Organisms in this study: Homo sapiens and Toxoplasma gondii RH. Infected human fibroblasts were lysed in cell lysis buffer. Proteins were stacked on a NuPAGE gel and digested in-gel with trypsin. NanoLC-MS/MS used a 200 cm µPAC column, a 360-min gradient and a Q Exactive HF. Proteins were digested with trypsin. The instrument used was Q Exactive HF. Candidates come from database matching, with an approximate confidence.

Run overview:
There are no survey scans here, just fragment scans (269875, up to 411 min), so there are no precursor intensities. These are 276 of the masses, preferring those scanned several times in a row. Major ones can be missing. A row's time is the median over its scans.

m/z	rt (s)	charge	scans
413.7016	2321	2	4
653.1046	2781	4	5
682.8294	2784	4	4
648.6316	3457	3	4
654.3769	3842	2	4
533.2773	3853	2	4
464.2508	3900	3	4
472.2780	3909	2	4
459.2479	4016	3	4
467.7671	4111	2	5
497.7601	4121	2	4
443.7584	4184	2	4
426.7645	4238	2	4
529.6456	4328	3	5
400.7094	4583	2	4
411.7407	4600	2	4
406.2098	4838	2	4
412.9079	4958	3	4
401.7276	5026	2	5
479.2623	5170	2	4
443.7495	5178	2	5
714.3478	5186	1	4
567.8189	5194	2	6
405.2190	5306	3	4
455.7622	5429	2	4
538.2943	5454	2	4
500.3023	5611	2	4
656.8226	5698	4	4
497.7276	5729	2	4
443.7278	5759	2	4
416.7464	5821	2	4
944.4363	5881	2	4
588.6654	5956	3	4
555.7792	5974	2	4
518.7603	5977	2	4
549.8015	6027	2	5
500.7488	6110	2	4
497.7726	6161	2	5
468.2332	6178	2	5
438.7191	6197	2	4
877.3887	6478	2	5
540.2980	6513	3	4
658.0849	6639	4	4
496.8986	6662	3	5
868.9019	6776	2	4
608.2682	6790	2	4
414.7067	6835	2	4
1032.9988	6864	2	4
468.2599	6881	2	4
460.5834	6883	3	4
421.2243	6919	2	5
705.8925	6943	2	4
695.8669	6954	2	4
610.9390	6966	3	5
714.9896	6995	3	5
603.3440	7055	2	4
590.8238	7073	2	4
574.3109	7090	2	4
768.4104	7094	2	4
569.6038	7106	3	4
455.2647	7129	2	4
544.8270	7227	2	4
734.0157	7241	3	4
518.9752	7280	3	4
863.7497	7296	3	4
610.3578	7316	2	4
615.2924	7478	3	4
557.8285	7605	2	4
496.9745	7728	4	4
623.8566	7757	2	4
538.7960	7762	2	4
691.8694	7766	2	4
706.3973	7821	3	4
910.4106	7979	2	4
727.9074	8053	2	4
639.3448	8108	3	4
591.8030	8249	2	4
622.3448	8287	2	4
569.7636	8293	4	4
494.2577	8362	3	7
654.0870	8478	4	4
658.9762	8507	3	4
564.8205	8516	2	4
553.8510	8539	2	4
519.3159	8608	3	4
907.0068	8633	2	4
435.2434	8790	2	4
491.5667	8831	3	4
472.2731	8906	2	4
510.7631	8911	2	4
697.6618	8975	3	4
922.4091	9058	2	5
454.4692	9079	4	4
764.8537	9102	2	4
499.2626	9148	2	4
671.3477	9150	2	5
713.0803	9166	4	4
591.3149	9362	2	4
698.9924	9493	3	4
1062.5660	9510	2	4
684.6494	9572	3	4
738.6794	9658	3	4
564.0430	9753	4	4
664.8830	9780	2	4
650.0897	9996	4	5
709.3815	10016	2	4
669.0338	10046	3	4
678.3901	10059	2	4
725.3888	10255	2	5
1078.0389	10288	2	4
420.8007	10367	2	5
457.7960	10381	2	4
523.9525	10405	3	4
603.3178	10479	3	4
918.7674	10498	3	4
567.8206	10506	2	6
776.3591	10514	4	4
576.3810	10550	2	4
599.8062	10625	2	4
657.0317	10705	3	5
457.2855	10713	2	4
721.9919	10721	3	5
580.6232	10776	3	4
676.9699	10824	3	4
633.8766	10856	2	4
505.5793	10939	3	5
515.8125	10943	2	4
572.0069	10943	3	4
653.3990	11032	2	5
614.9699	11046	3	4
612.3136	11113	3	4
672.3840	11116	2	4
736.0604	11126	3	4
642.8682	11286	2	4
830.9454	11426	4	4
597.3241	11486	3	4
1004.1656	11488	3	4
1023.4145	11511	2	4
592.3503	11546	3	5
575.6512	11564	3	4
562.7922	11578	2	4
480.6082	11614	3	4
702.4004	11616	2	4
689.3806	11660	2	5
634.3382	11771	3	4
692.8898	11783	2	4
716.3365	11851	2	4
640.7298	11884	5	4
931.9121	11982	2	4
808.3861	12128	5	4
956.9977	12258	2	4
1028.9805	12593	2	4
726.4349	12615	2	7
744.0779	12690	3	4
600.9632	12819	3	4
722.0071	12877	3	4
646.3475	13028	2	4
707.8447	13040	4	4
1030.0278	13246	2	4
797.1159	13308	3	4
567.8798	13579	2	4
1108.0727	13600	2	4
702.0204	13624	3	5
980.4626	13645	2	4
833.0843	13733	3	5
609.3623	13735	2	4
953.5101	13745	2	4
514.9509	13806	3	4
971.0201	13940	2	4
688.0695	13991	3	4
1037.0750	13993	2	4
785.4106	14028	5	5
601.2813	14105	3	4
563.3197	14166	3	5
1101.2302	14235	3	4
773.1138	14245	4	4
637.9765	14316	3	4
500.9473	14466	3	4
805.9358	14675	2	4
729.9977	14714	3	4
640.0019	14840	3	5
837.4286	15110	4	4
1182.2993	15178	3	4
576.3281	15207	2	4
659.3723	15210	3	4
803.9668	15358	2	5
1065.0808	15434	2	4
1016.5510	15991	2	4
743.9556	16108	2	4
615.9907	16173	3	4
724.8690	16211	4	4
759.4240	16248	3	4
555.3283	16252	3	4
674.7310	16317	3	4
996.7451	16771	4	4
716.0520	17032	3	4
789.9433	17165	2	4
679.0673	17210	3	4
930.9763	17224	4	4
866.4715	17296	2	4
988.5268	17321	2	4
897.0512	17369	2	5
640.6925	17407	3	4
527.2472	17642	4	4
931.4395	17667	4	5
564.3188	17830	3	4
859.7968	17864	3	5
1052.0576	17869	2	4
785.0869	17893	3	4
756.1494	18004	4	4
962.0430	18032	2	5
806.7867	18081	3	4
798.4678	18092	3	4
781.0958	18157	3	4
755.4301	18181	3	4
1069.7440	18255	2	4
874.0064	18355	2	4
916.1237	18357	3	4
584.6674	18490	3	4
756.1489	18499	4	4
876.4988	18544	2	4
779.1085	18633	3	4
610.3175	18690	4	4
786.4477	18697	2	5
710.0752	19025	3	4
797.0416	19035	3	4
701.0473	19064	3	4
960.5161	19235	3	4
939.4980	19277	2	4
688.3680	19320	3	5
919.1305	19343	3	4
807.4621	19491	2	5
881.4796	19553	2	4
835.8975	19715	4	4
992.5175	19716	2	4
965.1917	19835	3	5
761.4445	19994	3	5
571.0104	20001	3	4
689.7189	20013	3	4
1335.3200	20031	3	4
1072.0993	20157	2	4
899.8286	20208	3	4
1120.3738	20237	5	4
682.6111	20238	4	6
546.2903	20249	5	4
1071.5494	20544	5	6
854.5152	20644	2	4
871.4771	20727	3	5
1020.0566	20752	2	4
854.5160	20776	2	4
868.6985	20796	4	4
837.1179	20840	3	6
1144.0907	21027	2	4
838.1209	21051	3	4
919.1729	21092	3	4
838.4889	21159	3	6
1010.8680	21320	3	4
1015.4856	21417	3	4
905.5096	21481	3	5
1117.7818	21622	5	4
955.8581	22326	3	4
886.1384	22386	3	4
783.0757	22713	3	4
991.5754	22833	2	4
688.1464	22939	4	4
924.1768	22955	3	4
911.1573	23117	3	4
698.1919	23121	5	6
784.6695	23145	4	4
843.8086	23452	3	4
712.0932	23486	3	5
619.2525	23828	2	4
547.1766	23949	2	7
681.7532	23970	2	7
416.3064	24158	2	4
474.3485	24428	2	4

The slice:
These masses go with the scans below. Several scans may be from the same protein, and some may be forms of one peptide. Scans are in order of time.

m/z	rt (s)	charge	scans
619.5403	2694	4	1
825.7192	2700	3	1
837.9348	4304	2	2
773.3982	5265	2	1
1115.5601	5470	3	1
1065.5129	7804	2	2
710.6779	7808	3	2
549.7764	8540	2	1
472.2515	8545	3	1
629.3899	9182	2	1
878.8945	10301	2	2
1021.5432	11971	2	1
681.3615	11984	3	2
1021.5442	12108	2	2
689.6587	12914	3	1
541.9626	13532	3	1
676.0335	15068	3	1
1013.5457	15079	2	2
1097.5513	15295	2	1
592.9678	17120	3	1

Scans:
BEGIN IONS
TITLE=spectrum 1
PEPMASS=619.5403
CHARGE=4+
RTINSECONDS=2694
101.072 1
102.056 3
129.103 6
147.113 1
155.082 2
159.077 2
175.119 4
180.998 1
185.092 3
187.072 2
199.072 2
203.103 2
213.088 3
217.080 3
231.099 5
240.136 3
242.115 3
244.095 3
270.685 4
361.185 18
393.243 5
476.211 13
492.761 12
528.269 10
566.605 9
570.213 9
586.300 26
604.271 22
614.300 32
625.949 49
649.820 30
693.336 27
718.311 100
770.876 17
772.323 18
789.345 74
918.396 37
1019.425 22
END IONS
Candidate: KRPSVTEADADGASATEANQDGER, confident, 99%
Source protein: Putative transmembrane protein (BN1205_064000, B9PLW6, Toxoplasma gondii)
Annotation: y6+ = 718.31, y7+ = 789.35, y8+ = 918.40, b12++ = 614.30, b13++ = 649.82, b14++ = 693.34, y9+ = 1019.43, y5+ = 604.27, y3+ = 361.19, y7-NH3+ = 772.32, b16-NH3++ = 770.88, y4+ = 476.21, b9++ = 492.76, b10++ = 528.27, int. TE = 231.10, y1+ = 175.12, int. TE-H2O = 213.09, int. PS = 185.09, immonium E = 102.06, int. QD = 244.10, int. TE-CO = 203.10, int. AS = 159.08, int. AD = 187.07, immonium Q = 101.07

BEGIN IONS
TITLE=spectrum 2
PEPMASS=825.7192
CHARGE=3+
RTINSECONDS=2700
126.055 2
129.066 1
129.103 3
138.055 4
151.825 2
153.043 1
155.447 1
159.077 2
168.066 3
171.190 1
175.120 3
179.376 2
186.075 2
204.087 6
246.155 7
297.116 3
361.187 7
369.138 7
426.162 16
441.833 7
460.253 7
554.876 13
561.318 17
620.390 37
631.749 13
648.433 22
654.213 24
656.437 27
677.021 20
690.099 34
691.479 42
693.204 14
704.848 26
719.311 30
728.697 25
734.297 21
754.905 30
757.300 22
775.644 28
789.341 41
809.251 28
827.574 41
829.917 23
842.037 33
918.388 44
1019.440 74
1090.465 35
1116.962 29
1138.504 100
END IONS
The same neutral mass as scan 1, in a different charge state and at about the same time. Recurring here: scan 1's y1+, y3+, y7+, y8+ and y9+.
Candidate: KRPSVTEADADGASATEANQDGER, probable, 90%
Source protein: Putative transmembrane protein (BN1205_064000, B9PLW6, Toxoplasma gondii)
Annotation: y9+ = 1019.44, y8+ = 918.39, y7+ = 789.34, y10+ = 1090.47, y3+ = 361.19, y1+ = 175.12

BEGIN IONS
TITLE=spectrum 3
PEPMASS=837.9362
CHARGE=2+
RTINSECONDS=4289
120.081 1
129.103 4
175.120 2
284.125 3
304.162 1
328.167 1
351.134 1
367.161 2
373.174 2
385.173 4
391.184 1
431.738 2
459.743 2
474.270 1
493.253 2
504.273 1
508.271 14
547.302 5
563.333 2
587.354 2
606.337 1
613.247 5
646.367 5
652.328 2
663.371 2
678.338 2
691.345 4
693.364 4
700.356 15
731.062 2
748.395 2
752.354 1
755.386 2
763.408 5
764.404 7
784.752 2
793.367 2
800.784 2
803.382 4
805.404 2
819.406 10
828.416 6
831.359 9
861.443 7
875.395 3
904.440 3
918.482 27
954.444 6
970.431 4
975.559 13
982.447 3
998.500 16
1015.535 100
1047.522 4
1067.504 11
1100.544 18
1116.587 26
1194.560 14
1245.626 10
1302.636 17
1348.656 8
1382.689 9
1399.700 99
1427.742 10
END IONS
Candidate: FKPGETPPQSLGFNR, confident, 99%
Source protein: Rab GDP dissociation inhibitor (BN1205_047060, B9PUM5, Toxoplasma gondii)
Annotation: y9+ = 1015.54, y13+ = 1399.70, y8+ = 918.48, y10+ = 1116.59, y12+ = 1302.64, y9-NH3+ = 998.50, y13++ = 700.36, y9++ = 508.27, y11+ = 1245.63, y14++ = 764.40, y13-H2O++ = 691.35, y6+ = 693.36, int. PGET = 385.17, int. PGE = 284.13, y4+ = 493.25, y8++ = 459.74, y1+ = 175.12, immonium F = 120.08, y5+ = 606.34

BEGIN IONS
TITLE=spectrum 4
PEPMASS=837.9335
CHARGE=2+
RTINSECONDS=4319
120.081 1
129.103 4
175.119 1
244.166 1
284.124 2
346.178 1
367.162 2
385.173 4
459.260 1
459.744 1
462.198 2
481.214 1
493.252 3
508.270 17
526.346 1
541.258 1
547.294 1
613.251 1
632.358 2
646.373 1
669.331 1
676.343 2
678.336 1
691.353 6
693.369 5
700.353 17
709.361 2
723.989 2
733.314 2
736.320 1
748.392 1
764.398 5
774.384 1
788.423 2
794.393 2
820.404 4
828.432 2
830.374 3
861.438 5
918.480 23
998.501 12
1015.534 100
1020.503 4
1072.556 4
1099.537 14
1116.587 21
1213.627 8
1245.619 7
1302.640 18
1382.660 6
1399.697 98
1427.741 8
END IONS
Same precursor as scan 3. Recurring here: that scan's y9+, y9++, y10+, y11+, y12+, y13+, y13++ and y14++.
Candidate: FKPGETPPQSLGFNR, confident, 99%
Source protein: Rab GDP dissociation inhibitor (BN1205_047060, B9PUM5, Toxoplasma gondii)
Annotation: y9+ = 1015.53, y13+ = 1399.70, y8+ = 918.48, y10+ = 1116.59, y12+ = 1302.64, y9++ = 508.27, y13++ = 700.35, y9-NH3+ = 998.50, y11+ = 1245.62, y13-NH3+ = 1382.66, y13-H2O++ = 691.35, y6+ = 693.37, y14++ = 764.40, int. PGET = 385.17, y4+ = 493.25, int. PGE = 284.12, y6-NH3+ = 676.34, y1+ = 175.12, y8++ = 459.74, immonium F = 120.08

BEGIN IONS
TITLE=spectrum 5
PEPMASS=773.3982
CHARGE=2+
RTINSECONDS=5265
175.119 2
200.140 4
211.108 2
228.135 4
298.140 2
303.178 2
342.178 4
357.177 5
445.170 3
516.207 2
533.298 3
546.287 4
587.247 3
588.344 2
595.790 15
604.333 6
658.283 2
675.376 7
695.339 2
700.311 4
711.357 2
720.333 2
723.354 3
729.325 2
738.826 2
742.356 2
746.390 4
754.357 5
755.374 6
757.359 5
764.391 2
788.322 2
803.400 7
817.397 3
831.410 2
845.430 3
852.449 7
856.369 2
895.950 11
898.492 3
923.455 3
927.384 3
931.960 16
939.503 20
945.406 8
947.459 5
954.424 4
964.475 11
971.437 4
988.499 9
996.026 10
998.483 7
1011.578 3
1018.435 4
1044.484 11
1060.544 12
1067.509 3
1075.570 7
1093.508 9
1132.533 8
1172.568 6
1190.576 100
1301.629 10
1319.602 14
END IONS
Candidate: unassigned

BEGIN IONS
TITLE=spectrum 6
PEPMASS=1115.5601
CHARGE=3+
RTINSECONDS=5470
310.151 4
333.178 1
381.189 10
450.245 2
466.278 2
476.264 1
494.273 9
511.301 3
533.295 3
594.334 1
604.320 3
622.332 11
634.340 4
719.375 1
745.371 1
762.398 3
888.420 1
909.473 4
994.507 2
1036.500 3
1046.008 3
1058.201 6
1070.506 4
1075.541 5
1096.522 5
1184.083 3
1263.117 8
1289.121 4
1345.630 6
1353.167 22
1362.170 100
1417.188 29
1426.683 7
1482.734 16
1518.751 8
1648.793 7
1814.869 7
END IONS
Candidate: ATHALQPTGTGSVAFTRPGQGSNAQFQTSLADK, probable, 90%
Source protein: Putative transmembrane protein (BN1205_094440, B9PJQ2, Toxoplasma gondii)
Annotation: y27++ = 1362.17, y28-H2O++ = 1417.19, y27-H2O++ = 1353.17, y29++ = 1482.73, b6+ = 622.33, b4+ = 381.19, b5+ = 494.27, y25++ = 1263.12, y16+ = 1648.79, y31+++ = 1058.20, y8+ = 909.47, b3+ = 310.15, y6+ = 634.34, y23++ = 1184.08, y5+ = 533.30, y7+ = 762.40, b6-H2O+ = 604.32, int. HALQ = 450.25, a5+ = 466.28, y7-NH3+ = 745.37, b7+ = 719.38, y3+ = 333.18, a6+ = 594.33, b5-H2O+ = 476.26

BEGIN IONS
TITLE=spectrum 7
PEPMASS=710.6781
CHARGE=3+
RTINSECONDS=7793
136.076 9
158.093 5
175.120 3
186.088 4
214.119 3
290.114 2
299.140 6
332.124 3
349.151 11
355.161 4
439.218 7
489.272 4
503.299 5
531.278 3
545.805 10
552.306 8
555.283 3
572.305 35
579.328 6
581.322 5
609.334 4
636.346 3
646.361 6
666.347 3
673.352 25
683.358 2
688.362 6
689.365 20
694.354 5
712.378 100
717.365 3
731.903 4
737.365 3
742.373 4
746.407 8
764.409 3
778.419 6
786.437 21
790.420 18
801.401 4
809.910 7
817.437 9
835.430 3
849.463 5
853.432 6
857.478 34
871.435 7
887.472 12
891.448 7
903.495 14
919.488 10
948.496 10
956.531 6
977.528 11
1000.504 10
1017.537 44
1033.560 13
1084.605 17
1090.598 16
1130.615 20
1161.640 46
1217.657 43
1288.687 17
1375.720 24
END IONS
Candidate: NAYYGGESASLNLTHLYEK, confident, 99%
Source protein: Rab GDP dissociation inhibitor (BN1205_047060, B9PUM5, Toxoplasma gondii)
Annotation: y8+ = 1017.54, y10+ = 1217.66, y12+ = 1375.72, y9+ = 1130.62, y5+ = 689.37, y6+ = 790.42, y11+ = 1288.69, y7+ = 903.50, b3+ = 349.15, y8-NH3+ = 1000.50, immonium Y = 136.08, y4+ = 552.31, y3+ = 439.22, y15++ = 809.91, y16++ = 891.45, y12++ = 688.36, a2+ = 158.09, y15-NH3++ = 801.40, y10++ = 609.33, b2+ = 186.09, b3-NH3+ = 332.12, y11-NH3++ = 636.35

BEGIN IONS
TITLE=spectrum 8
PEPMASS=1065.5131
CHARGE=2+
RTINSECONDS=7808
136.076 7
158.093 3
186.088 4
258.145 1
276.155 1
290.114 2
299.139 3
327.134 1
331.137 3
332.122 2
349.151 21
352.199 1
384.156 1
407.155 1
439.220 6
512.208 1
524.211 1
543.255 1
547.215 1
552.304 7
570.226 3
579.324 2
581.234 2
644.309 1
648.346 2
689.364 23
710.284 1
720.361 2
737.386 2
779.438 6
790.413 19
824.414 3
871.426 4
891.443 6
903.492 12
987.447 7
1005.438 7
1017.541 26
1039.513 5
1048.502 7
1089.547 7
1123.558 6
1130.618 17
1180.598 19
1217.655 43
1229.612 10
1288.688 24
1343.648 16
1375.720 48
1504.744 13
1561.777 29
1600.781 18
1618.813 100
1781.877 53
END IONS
The same neutral mass as scan 7, at another charge and at about the same time. Recurring here: that scan's y6+, y7+, y8+, y9+, y10+, y11+, y12+ and y16++.
Candidate: NAYYGGESASLNLTHLYEK, confident, 99%
Source protein: Rab GDP dissociation inhibitor (BN1205_047060, B9PUM5, Toxoplasma gondii)
Annotation: y15+ = 1618.81, y16+ = 1781.88, y12+ = 1375.72, y10+ = 1217.66, y14+ = 1561.78, y8+ = 1017.54, y11+ = 1288.69, y5+ = 689.36, b3+ = 349.15, y6+ = 790.41, y15-H2O+ = 1600.78, y9+ = 1130.62, y7+ = 903.49, immonium Y = 136.08, y4+ = 552.30, y3+ = 439.22, y16++ = 891.44, b2+ = 186.09, int. YY-CO = 299.14, b3-H2O+ = 331.14, a2+ = 158.09, b3-NH3+ = 332.12, int. YGGE = 407.16, b4+ = 512.21, int. YYG = 384.16, int. LTH = 352.20, y2-H2O+ = 258.15, int. YY = 327.13, y2+ = 276.16, int. HLYE = 543.26

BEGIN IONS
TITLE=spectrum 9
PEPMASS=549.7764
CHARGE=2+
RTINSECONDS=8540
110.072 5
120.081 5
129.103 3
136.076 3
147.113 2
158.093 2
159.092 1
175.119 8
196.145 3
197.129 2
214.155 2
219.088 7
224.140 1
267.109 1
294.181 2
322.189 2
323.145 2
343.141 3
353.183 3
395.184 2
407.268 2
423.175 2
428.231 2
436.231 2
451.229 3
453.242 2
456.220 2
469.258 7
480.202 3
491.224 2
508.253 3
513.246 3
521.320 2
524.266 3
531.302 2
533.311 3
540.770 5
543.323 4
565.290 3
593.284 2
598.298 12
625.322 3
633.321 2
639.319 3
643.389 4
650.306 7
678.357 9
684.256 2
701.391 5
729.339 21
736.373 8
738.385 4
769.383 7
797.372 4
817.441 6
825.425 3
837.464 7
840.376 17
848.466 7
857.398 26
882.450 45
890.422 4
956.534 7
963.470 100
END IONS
Candidate: QLQMEFFR, confident, 99%
Source protein: Putative transmembrane protein (BN1205_064000, B9PLW6, Toxoplasma gondii)
Annotation: y6+ = 857.40, y5+ = 729.34, y6-NH3+ = 840.38, y4+ = 598.30, y1+ = 175.12, y3+ = 469.26, parent-H2O++ = 540.77, immonium F = 120.08, b3-NH3+ = 353.18, y2+ = 322.19, y1-NH3+ = 158.09, a2+ = 214.16, b2-H2O+ = 224.14

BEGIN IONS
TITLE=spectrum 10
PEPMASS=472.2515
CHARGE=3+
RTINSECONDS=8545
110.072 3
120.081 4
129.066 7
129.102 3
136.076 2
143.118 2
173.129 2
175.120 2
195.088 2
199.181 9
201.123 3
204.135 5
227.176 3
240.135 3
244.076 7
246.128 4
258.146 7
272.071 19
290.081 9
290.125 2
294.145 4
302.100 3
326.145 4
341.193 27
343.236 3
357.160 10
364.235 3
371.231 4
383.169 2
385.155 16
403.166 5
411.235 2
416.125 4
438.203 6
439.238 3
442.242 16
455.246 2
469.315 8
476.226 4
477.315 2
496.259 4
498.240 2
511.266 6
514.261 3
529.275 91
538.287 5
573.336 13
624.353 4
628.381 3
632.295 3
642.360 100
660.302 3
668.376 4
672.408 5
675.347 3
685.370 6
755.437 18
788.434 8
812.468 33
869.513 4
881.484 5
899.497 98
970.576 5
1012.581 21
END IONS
Candidate: EC[Carbamidomethyl]ILSGLLSTHGK, confident, 99%
Source protein: Rab GDP dissociation inhibitor (BN1205_047060, B9PUM5, Toxoplasma gondii)
Annotation: y6+ = 642.36, y9+ = 899.50, y5+ = 529.28, y8+ = 812.47, y3+ = 341.19, y10+ = 1012.58, b2-H2O+ = 272.07, y7+ = 755.44, y4+ = 442.24, b3-H2O+ = 385.16, int. IL-CO = 199.18, b2+ = 290.08, int. LSG = 258.15, y5-H2O+ = 511.27, b3+ = 403.17, y9-H2O+ = 881.48, y2+ = 204.14, int. STH = 326.15, y6-H2O+ = 624.35, int. ILSG = 371.23, int. LSG-H2O = 240.14, immonium H = 110.07, int. IL = 227.18, b6+ = 660.30, y1-H2O+ = 129.10, int. LS = 201.12, int. HG = 195.09, int. LS-CO = 173.13, b4-H2O+ = 498.24, int. STHG = 383.17

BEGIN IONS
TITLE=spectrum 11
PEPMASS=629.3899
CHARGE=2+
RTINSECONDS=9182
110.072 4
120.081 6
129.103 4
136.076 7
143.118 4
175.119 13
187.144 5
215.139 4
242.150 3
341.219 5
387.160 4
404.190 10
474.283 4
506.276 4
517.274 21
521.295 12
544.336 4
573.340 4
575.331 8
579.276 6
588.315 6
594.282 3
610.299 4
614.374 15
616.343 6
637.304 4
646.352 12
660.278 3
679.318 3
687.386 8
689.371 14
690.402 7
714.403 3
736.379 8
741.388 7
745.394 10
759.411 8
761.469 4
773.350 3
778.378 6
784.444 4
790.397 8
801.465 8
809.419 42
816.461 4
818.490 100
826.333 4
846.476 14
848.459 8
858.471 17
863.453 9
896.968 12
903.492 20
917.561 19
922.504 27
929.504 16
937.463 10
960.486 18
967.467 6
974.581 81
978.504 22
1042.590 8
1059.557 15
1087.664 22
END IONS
Candidate: GLLGVGFLRPTK, probable, 90%
Source protein: Putative transmembrane protein (BN1205_094440, B9PJQ2, Toxoplasma gondii)
Annotation: y7+ = 818.49, y9+ = 974.58, y10+ = 1087.66, y8+ = 917.56, y7-NH3+ = 801.47, immonium F = 120.08, b4+ = 341.22, int. GFLR = 474.28, y1-H2O+ = 129.10, a2+ = 143.12, y10++ = 544.34, y6+ = 761.47

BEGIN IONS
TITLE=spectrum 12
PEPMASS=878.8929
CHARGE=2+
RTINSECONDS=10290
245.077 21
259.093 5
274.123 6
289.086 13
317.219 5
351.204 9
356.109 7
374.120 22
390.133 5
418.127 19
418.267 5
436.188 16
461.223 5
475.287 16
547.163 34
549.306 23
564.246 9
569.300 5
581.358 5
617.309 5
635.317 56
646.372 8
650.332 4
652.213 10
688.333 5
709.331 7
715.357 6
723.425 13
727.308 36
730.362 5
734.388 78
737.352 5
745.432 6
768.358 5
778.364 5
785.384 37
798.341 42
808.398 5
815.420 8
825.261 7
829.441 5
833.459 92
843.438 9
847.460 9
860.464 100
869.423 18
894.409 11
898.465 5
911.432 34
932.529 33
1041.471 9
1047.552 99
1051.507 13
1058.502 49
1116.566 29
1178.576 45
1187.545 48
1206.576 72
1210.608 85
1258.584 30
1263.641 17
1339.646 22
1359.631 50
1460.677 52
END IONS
Candidate: [Acetyl]-MDEEYDVVVC[Carbamidomethyl]GTGLK, confident, 99%
Source protein: Rab GDP dissociation inhibitor (BN1205_047060, B9PUM5, Toxoplasma gondii)
Annotation: y10+ = 1047.55, y8+ = 833.46, y11+ = 1210.61, y7+ = 734.39, y6+ = 635.32, y9+ = 932.53, int. DEE = 374.12, y12+ = 1339.65, b3+ = 418.13, y5+ = 475.29, b2+ = 289.09, int. DEE-H2O = 356.11, b6+ = 825.26, y3+ = 317.22, a3+ = 390.13, y4+ = 418.27, y6-H2O+ = 617.31
Likely also present: LALTTAEFLAYQC[Carbamidomethyl]EK [z=2] - y3+ = 436.19, y4+ = 564.25, y5+ = 727.31, y6+ = 798.34, b8+ = 847.46, y7+ = 911.43, y8+ = 1058.50, y9+ = 1187.55, y10+ = 1258.58, y11+ = 1359.63, y12+ = 1460.68

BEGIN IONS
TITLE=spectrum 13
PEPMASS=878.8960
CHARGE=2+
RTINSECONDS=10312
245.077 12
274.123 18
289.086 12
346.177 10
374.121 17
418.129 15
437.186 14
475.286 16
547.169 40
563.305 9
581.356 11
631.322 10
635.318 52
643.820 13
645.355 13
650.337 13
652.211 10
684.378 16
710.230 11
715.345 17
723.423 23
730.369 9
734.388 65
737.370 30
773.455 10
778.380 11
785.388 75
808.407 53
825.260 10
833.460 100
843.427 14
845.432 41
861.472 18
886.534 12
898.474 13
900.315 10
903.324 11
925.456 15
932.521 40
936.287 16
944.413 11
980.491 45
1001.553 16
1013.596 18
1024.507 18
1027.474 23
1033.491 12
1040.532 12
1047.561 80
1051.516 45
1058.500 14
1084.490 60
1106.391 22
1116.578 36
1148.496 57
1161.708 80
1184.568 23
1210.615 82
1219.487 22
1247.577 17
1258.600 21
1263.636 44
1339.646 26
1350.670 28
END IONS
The same precursor as scan 12 and at about the same time. Recurring here: that scan's y5+, y6+, y7+, y8+, y9+, y10+, y11+ and y12+.
Candidate: [Acetyl]-MDEEYDVVVC[Carbamidomethyl]GTGLK, confident, 99%
Source protein: Rab GDP dissociation inhibitor (BN1205_047060, B9PUM5, Toxoplasma gondii)
Annotation: y8+ = 833.46, y11+ = 1210.62, y10+ = 1047.56, y7+ = 734.39, y6+ = 635.32, y9+ = 932.52, b4+ = 547.17, y12+ = 1339.65, int. DEE = 374.12, y5+ = 475.29, b3+ = 418.13, b2+ = 289.09, b5+ = 710.23, b6+ = 825.26

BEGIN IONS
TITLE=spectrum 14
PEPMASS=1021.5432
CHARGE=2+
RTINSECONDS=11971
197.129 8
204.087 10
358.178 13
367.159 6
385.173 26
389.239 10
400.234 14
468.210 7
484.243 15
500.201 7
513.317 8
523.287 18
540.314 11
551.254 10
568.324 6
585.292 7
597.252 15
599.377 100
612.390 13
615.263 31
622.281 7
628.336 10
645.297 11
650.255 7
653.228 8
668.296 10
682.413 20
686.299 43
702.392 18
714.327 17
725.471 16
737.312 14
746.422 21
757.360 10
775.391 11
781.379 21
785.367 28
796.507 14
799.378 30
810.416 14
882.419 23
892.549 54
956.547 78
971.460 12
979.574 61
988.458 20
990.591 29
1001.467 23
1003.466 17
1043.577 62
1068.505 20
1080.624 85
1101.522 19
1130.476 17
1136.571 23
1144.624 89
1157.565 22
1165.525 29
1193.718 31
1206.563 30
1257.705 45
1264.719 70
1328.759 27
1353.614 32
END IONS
Candidate: VPATDTEALTSPLM[Oxidation]PLLEK, confident, 99%
Source protein: Rab GDP dissociation inhibitor (BN1205_047060, B9PUM5, Toxoplasma gondii)
Annotation: y5+ = 599.38, y10+ = 1144.62, y10-CH4SO+ = 1080.62, y8+ = 956.55, y9+ = 1043.58, y8-CH4SO+ = 892.55, y11+ = 1257.71, y11-CH4SO+ = 1193.72, int. PATDTE = 615.26, b8+ = 785.37, y12+ = 1328.76, int. PATD = 385.17, y6+ = 746.42, y6-CH4SO+ = 682.41, b11-H2O+ = 1068.51, b7+ = 714.33, b5+ = 484.24, int. PLM[Oxidation] = 358.18, y3+ = 389.24, b2+ = 197.13, b6+ = 585.29

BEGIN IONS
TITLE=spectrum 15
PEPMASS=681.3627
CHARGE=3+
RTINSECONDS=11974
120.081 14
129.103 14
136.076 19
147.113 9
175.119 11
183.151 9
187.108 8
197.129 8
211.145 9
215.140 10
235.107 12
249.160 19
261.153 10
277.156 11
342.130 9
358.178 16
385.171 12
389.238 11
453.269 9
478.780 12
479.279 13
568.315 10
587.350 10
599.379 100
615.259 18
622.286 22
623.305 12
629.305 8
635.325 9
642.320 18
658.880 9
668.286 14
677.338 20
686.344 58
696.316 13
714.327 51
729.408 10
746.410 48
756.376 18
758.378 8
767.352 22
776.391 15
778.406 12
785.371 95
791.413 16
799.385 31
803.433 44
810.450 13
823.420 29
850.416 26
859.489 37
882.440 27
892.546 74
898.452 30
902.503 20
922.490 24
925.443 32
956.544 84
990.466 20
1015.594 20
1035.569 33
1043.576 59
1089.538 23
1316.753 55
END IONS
Same neutral mass as scan 14, in a different charge state and at about the same time. Recurring here: that scan's b2+, b7+, b8+, y3+, y5+, y6+, y8+ and y9+.
Candidate: VPATDTEALTSPLM[Oxidation]PLLEK, confident, 99%
Source protein: Rab GDP dissociation inhibitor (BN1205_047060, B9PUM5, Toxoplasma gondii)
Annotation: y5+ = 599.38, b8+ = 785.37, y8+ = 956.54, y8-CH4SO+ = 892.55, y9+ = 1043.58, b7+ = 714.33, y6+ = 746.41, y7+ = 859.49, b9+ = 898.45, b8-H2O+ = 767.35, int. PATDTE = 615.26, int. PLM[Oxidation] = 358.18, y1-H2O+ = 129.10, b7-H2O+ = 696.32, y8++ 13C = 479.28, int. PATD = 385.17, y8++ = 478.78, y3+ = 389.24, int. PLM[Oxidation]PL = 568.32, y13++ = 729.41, int. PLLE = 453.27, y1+ = 147.11, b2+ = 197.13

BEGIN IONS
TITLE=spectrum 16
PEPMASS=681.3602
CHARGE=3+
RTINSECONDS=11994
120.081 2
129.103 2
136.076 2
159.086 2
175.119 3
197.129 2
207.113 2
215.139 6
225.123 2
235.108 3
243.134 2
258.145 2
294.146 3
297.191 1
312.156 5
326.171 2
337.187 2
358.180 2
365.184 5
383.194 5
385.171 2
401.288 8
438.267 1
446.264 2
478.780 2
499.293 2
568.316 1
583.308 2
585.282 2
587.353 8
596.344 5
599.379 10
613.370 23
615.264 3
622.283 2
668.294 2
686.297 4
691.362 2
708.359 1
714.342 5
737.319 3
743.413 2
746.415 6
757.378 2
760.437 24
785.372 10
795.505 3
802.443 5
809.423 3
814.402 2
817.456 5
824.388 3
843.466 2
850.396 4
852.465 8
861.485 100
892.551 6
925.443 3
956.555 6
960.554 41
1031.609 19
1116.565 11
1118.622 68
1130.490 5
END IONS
Same precursor as scan 15 and at about the same time. Recurring here: that scan's b2+, b7+, b8+, y5+, y6+, y8+ and y8++.
Candidate: VPATDTEALTSPLM[Oxidation]PLLEK, probable, 90%
Source protein: Rab GDP dissociation inhibitor (BN1205_047060, B9PUM5, Toxoplasma gondii)
Annotation: b8+ = 785.37, y5+ = 599.38, y8-CH4SO+ = 892.55, y8+ = 956.56, y6+ = 746.42, b7+ = 714.34, y7-CH4SO+ = 795.51, a8+ = 757.38, y8++ = 478.78, b2+ = 197.13, y2-H2O+ = 258.15, y1-H2O+ = 129.10

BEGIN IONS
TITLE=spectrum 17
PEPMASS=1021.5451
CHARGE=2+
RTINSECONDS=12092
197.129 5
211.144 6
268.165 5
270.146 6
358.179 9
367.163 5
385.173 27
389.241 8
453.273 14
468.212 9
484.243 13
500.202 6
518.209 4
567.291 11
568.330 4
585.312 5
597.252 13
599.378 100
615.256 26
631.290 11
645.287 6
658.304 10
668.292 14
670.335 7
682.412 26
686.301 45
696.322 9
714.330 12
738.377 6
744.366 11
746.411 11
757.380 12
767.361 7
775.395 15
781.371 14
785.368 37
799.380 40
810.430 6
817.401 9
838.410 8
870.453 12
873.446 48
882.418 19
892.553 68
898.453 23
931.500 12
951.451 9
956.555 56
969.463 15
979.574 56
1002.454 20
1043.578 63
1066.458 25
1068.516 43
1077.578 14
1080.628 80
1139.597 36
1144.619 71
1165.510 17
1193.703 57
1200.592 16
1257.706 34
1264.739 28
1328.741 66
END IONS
Same precursor as scan 14, but 2 min later. Recurring here: scan 14's y3+, y5+, y6+, y8+, y9+, y10+, y11+ and y12+.
Candidate: VPATDTEALTSPLM[Oxidation]PLLEK, confident, 99%
Source protein: Rab GDP dissociation inhibitor (BN1205_047060, B9PUM5, Toxoplasma gondii)
Annotation: y5+ = 599.38, y10-CH4SO+ = 1080.63, y10+ = 1144.62, y8-CH4SO+ = 892.55, y12+ = 1328.74, y9+ = 1043.58, y8+ = 956.56, b11-H2O+ = 1068.52, b8+ = 785.37, y11+ = 1257.71, int. PATD = 385.17, y6-CH4SO+ = 682.41, b9+ = 898.45, int. PLLE = 453.27, b5+ = 484.24, b7+ = 714.33, a9+ = 870.45, y6+ = 746.41, b7-H2O+ = 696.32, int. PLM[Oxidation] = 358.18, y3+ = 389.24, b8-H2O+ = 767.36, int. PAT = 270.15, b2+ = 197.13, b3+ = 268.17

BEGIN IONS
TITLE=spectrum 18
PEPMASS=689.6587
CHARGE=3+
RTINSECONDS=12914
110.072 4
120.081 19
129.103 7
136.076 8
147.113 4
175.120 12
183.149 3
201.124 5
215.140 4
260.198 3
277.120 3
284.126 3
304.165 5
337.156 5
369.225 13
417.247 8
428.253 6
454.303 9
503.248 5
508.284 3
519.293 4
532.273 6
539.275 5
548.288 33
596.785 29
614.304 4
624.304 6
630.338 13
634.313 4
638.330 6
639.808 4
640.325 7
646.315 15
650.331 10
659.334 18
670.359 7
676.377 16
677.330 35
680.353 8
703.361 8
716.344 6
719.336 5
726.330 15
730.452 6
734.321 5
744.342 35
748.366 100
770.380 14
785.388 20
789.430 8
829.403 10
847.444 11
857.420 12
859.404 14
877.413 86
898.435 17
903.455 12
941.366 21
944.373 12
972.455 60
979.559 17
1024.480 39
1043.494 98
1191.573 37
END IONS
Candidate: KLDEEELDAFEAEMLER, confident, 99%
Source protein: Putative transmembrane protein (BN1205_064000, B9PLW6, Toxoplasma gondii)
Annotation: y6+ = 748.37, b9+ = 1043.49, y7+ = 877.41, b8+ = 972.46, y8+ = 1024.48, y5+ = 677.33, b6+ = 744.34, y4+ = 548.29, immonium F = 120.08, b6-H2O+ = 726.33, y7-H2O+ = 859.40, y1+ = 175.12, b7+ = 857.42, y3+ = 417.25, a6+ = 716.34, y2+ = 304.17, int. FE = 277.12

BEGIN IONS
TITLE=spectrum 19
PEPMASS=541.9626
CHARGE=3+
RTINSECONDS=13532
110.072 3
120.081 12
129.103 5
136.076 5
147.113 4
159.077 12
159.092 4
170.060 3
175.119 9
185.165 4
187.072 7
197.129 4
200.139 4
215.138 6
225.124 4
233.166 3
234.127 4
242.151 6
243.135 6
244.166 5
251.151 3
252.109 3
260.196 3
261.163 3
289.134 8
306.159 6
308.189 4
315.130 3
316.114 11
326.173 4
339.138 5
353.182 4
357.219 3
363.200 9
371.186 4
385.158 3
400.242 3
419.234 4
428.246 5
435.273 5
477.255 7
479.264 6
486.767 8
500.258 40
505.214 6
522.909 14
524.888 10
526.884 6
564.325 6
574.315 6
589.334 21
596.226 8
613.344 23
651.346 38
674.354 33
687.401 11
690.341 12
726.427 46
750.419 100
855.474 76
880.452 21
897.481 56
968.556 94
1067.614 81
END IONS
Candidate: DAELQVLELLHSTR, confident, 99%
Source protein: TAF7-like RNA polymerase II TAF7L (BN1205_093300, B6KA08, Toxoplasma gondii)
Annotation: y8+ = 968.56, y9+ = 1067.61, y7+ = 855.47, y6+ = 726.43, y4+ = 500.26, y5+ = 613.34, b8-H2O+ = 880.45, y10-H2O++ = 589.33, a2+ = 159.08, b3+ = 316.11, y1+ = 175.12, y3+ = 363.20, b2+ = 187.07, int. LQ = 242.15, int. EL-CO = 215.14, int. EL = 243.14, int. EL-H2O = 225.12, y7-H2O++ = 419.23, immonium H = 110.07, int. LH = 251.15

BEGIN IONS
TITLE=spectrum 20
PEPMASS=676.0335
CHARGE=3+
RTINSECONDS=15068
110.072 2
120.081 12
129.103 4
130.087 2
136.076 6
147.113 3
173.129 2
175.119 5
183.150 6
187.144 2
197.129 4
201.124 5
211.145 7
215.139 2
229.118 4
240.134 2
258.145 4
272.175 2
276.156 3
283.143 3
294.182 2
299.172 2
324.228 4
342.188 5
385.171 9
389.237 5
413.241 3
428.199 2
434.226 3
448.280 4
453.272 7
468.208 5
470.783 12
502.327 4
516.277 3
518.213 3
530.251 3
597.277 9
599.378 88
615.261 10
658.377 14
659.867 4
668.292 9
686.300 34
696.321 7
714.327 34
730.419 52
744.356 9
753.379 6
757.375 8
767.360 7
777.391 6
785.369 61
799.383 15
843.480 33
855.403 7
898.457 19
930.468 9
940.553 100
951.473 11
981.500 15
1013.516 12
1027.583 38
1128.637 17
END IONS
Against scan 16, this peptide measures about 15.98 Da lighter. Recurring here: scan 16's b2+, b7+, b8+ and y5+. Moved by the same mass, divided by the ion's charge: scan 16's y6+ to 730.42, y8++ to 470.78.
Candidate: VPATDTEALTSPLMPLLEK, confident, 99%
Source protein: Rab GDP dissociation inhibitor (BN1205_047060, B9PUM5, Toxoplasma gondii)
Annotation: y8+ = 940.55, y5+ = 599.38, b8+ = 785.37, y6+ = 730.42, y9+ = 1027.58, b7+ = 714.33, b9+ = 898.46, y10+ = 1128.64, b10-H2O+ = 981.50, y8++ = 470.78, int. PATDTE = 615.26, int. PATD = 385.17, a8+ = 757.38, b8-H2O+ = 767.36, b7-H2O+ = 696.32, int. PL = 211.15, int. PLLE = 453.27, int. PL-CO = 183.15, y3+ = 389.24, int. PLM = 342.19, y1-H2O+ = 129.10, int. PLL = 324.23, y2-H2O+ = 258.15, y4+ = 502.33, b2+ = 197.13, y1+ = 147.11, y2+ = 276.16, int. LT = 215.14, int. LT-CO = 187.14, y1-NH3+ = 130.09

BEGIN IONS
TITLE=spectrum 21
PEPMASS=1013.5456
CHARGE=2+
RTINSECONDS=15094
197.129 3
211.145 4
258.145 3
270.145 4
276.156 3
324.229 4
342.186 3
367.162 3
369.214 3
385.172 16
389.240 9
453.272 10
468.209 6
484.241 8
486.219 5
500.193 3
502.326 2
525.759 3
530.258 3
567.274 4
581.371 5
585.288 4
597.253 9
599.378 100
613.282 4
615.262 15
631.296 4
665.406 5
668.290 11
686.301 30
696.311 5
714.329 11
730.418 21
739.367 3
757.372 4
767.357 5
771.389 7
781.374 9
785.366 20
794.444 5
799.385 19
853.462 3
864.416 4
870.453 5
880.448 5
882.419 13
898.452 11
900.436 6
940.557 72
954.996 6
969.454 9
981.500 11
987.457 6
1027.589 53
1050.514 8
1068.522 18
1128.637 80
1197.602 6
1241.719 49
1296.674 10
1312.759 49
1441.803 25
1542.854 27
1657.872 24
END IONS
The same neutral mass as scan 20, in a different charge state and at about the same time. Recurring here: that scan's y2+, y3+, y4+, y5+, y6+, y8+, y9+ and y10+.
Candidate: VPATDTEALTSPLMPLLEK, confident, 99%
Source protein: Rab GDP dissociation inhibitor (BN1205_047060, B9PUM5, Toxoplasma gondii)
Annotation: y5+ = 599.38, y10+ = 1128.64, y8+ = 940.56, y9+ = 1027.59, y12+ = 1312.76, y11+ = 1241.72, y14+ = 1542.85, y13+ = 1441.80, y15+ = 1657.87, y6+ = 730.42, b8+ = 785.37, b11-H2O+ = 1068.52, int. PATD = 385.17, int. PATDTE = 615.26, b9+ = 898.45, b7+ = 714.33, b10-H2O+ = 981.50, b13+ = 1296.67, int. PLLE = 453.27, y3+ = 389.24, b5+ = 484.24, b8-H2O+ = 767.36, int. PLMPLL = 665.41, b9-H2O+ = 880.45, a9+ = 870.45, y5-H2O+ = 581.37, int. PATDT = 486.22, int. PL = 211.15, int. PAT = 270.15, int. PLL = 324.23, a8+ = 757.37, b6+ = 585.29, b6-H2O+ = 567.27, b4+ = 369.21, b2+ = 197.13, int. PLM = 342.19, y2+ = 276.16, y2-H2O+ = 258.15, y4+ = 502.33

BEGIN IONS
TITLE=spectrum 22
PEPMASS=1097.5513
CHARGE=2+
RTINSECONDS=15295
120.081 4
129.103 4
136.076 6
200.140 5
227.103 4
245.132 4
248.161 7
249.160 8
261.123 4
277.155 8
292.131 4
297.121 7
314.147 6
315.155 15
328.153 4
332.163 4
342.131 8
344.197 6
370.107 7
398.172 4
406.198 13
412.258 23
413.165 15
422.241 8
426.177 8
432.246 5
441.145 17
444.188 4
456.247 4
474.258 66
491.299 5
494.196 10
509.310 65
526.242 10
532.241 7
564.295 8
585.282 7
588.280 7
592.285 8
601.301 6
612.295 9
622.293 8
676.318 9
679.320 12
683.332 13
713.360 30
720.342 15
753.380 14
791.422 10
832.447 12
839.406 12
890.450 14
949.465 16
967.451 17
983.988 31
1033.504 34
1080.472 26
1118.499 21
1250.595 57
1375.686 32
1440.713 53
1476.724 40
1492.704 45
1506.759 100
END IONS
Candidate: YLEWQVIEGTYVYQFQK, possible, 50%
Source protein: Rab GDP dissociation inhibitor (BN1205_047060, B9PUM5, Toxoplasma gondii), if the peptide is right
Annotation: y11+ = 1375.69, y5+ = 713.36, b5+ = 720.34, b3+ = 406.20, b4+ = 592.29, b2+ = 277.16, y3+ = 422.24, a2+ = 249.16, immonium Y = 136.08, y1-H2O+ = 129.10, immonium F = 120.08

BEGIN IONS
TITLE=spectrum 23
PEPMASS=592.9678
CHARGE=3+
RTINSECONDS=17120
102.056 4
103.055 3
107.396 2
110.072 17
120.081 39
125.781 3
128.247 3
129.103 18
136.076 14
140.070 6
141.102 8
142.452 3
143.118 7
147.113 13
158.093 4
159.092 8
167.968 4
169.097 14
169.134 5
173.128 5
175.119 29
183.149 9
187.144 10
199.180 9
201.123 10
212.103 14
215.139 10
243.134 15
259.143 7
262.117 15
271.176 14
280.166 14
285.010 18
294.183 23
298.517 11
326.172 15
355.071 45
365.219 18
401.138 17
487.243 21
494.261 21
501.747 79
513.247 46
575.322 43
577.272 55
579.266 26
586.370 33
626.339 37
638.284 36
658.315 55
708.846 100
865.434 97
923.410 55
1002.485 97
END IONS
Candidate: QTLEGFVHEELEAFK, probable, 90%
Source protein: Rhoptry kinase family protein ROP25 (BN1205_046570, A0A0F7V146, Toxoplasma gondii)
Annotation: y12-H2O++ = 708.85, y8+ = 1002.49, y7+ = 865.43, y8++ = 501.75, b10-NH3++ = 577.27, b6-H2O+ = 658.32, int. FVHE = 513.25, immonium F = 120.08, y2+ = 294.18, y4+ = 494.26, y1-H2O+ = 129.10, y3+ = 365.22, immonium H = 110.07, b3-NH3+ = 326.17, int. LE = 243.13, b2-H2O+ = 212.10, y1+ = 147.11, int. TL = 215.14, int. TL-CO = 187.14, immonium E = 102.06

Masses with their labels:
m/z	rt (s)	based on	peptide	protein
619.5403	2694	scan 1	KRPSVTEADADGASATEANQDGER	Putative transmembrane protein (B9PLW6)
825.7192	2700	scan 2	KRPSVTEADADGASATEANQDGER	Putative transmembrane protein (B9PLW6)
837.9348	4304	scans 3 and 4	FKPGETPPQSLGFNR	Rab GDP dissociation inhibitor (B9PUM5)
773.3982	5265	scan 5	not assigned	-
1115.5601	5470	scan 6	ATHALQPTGTGSVAFTRPGQGSNAQFQTSLADK	Putative transmembrane protein (B9PJQ2)
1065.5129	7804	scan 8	NAYYGGESASLNLTHLYEK	Rab GDP dissociation inhibitor (B9PUM5)
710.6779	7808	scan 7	NAYYGGESASLNLTHLYEK	Rab GDP dissociation inhibitor (B9PUM5)
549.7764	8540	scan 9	QLQMEFFR	Putative transmembrane protein (B9PLW6)
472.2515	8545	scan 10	EC[Carbamidomethyl]ILSGLLSTHGK	Rab GDP dissociation inhibitor (B9PUM5)
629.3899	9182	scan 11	GLLGVGFLRPTK	Putative transmembrane protein (B9PJQ2)
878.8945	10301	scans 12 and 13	[Acetyl]-MDEEYDVVVC[Carbamidomethyl]GTGLK	Rab GDP dissociation inhibitor (B9PUM5)
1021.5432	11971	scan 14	VPATDTEALTSPLM[Oxidation]PLLEK	Rab GDP dissociation inhibitor (B9PUM5)
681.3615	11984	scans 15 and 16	VPATDTEALTSPLM[Oxidation]PLLEK	Rab GDP dissociation inhibitor (B9PUM5)
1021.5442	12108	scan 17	VPATDTEALTSPLM[Oxidation]PLLEK	Rab GDP dissociation inhibitor (B9PUM5)
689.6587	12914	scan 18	KLDEEELDAFEAEMLER	Putative transmembrane protein (B9PLW6)
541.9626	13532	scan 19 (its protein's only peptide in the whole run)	DAELQVLELLHSTR	TAF7-like RNA polymerase II TAF7L (B6KA08) (rests on one peptide)
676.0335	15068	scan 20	VPATDTEALTSPLMPLLEK	Rab GDP dissociation inhibitor (B9PUM5)
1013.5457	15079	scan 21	VPATDTEALTSPLMPLLEK	Rab GDP dissociation inhibitor (B9PUM5)
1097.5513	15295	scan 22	YLEWQVIEGTYVYQFQK (only a guess)	Rab GDP dissociation inhibitor (B9PUM5), if the peptide is right
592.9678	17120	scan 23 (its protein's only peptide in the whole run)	QTLEGFVHEELEAFK	Rhoptry kinase family protein ROP25 (A0A0F7V146) (rests on one peptide)

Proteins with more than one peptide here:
- Scans 1, 2, 9 and 18: 3 peptides of Putative transmembrane protein (BN1205_064000, B9PLW6, Toxoplasma gondii). These scans cover residues 142-158, 271-278 and 375-398 of its 407 residues.
- Scans 3, 4, 7, 8, 10, 12, 13, 14, 15, 16, 17, 20 and 21: 5 peptides of Rab GDP dissociation inhibitor (BN1205_047060, B9PUM5, Toxoplasma gondii). These scans cover residues 1-28, 36-69 and 127-145 of its 456 residues. Scan 22 may belong here too.
- Scans 6 and 11: 2 peptides of Putative transmembrane protein (BN1205_094440, B9PJQ2, Toxoplasma gondii). These scans cover residues 92-124 and 127-138 of its 224 residues.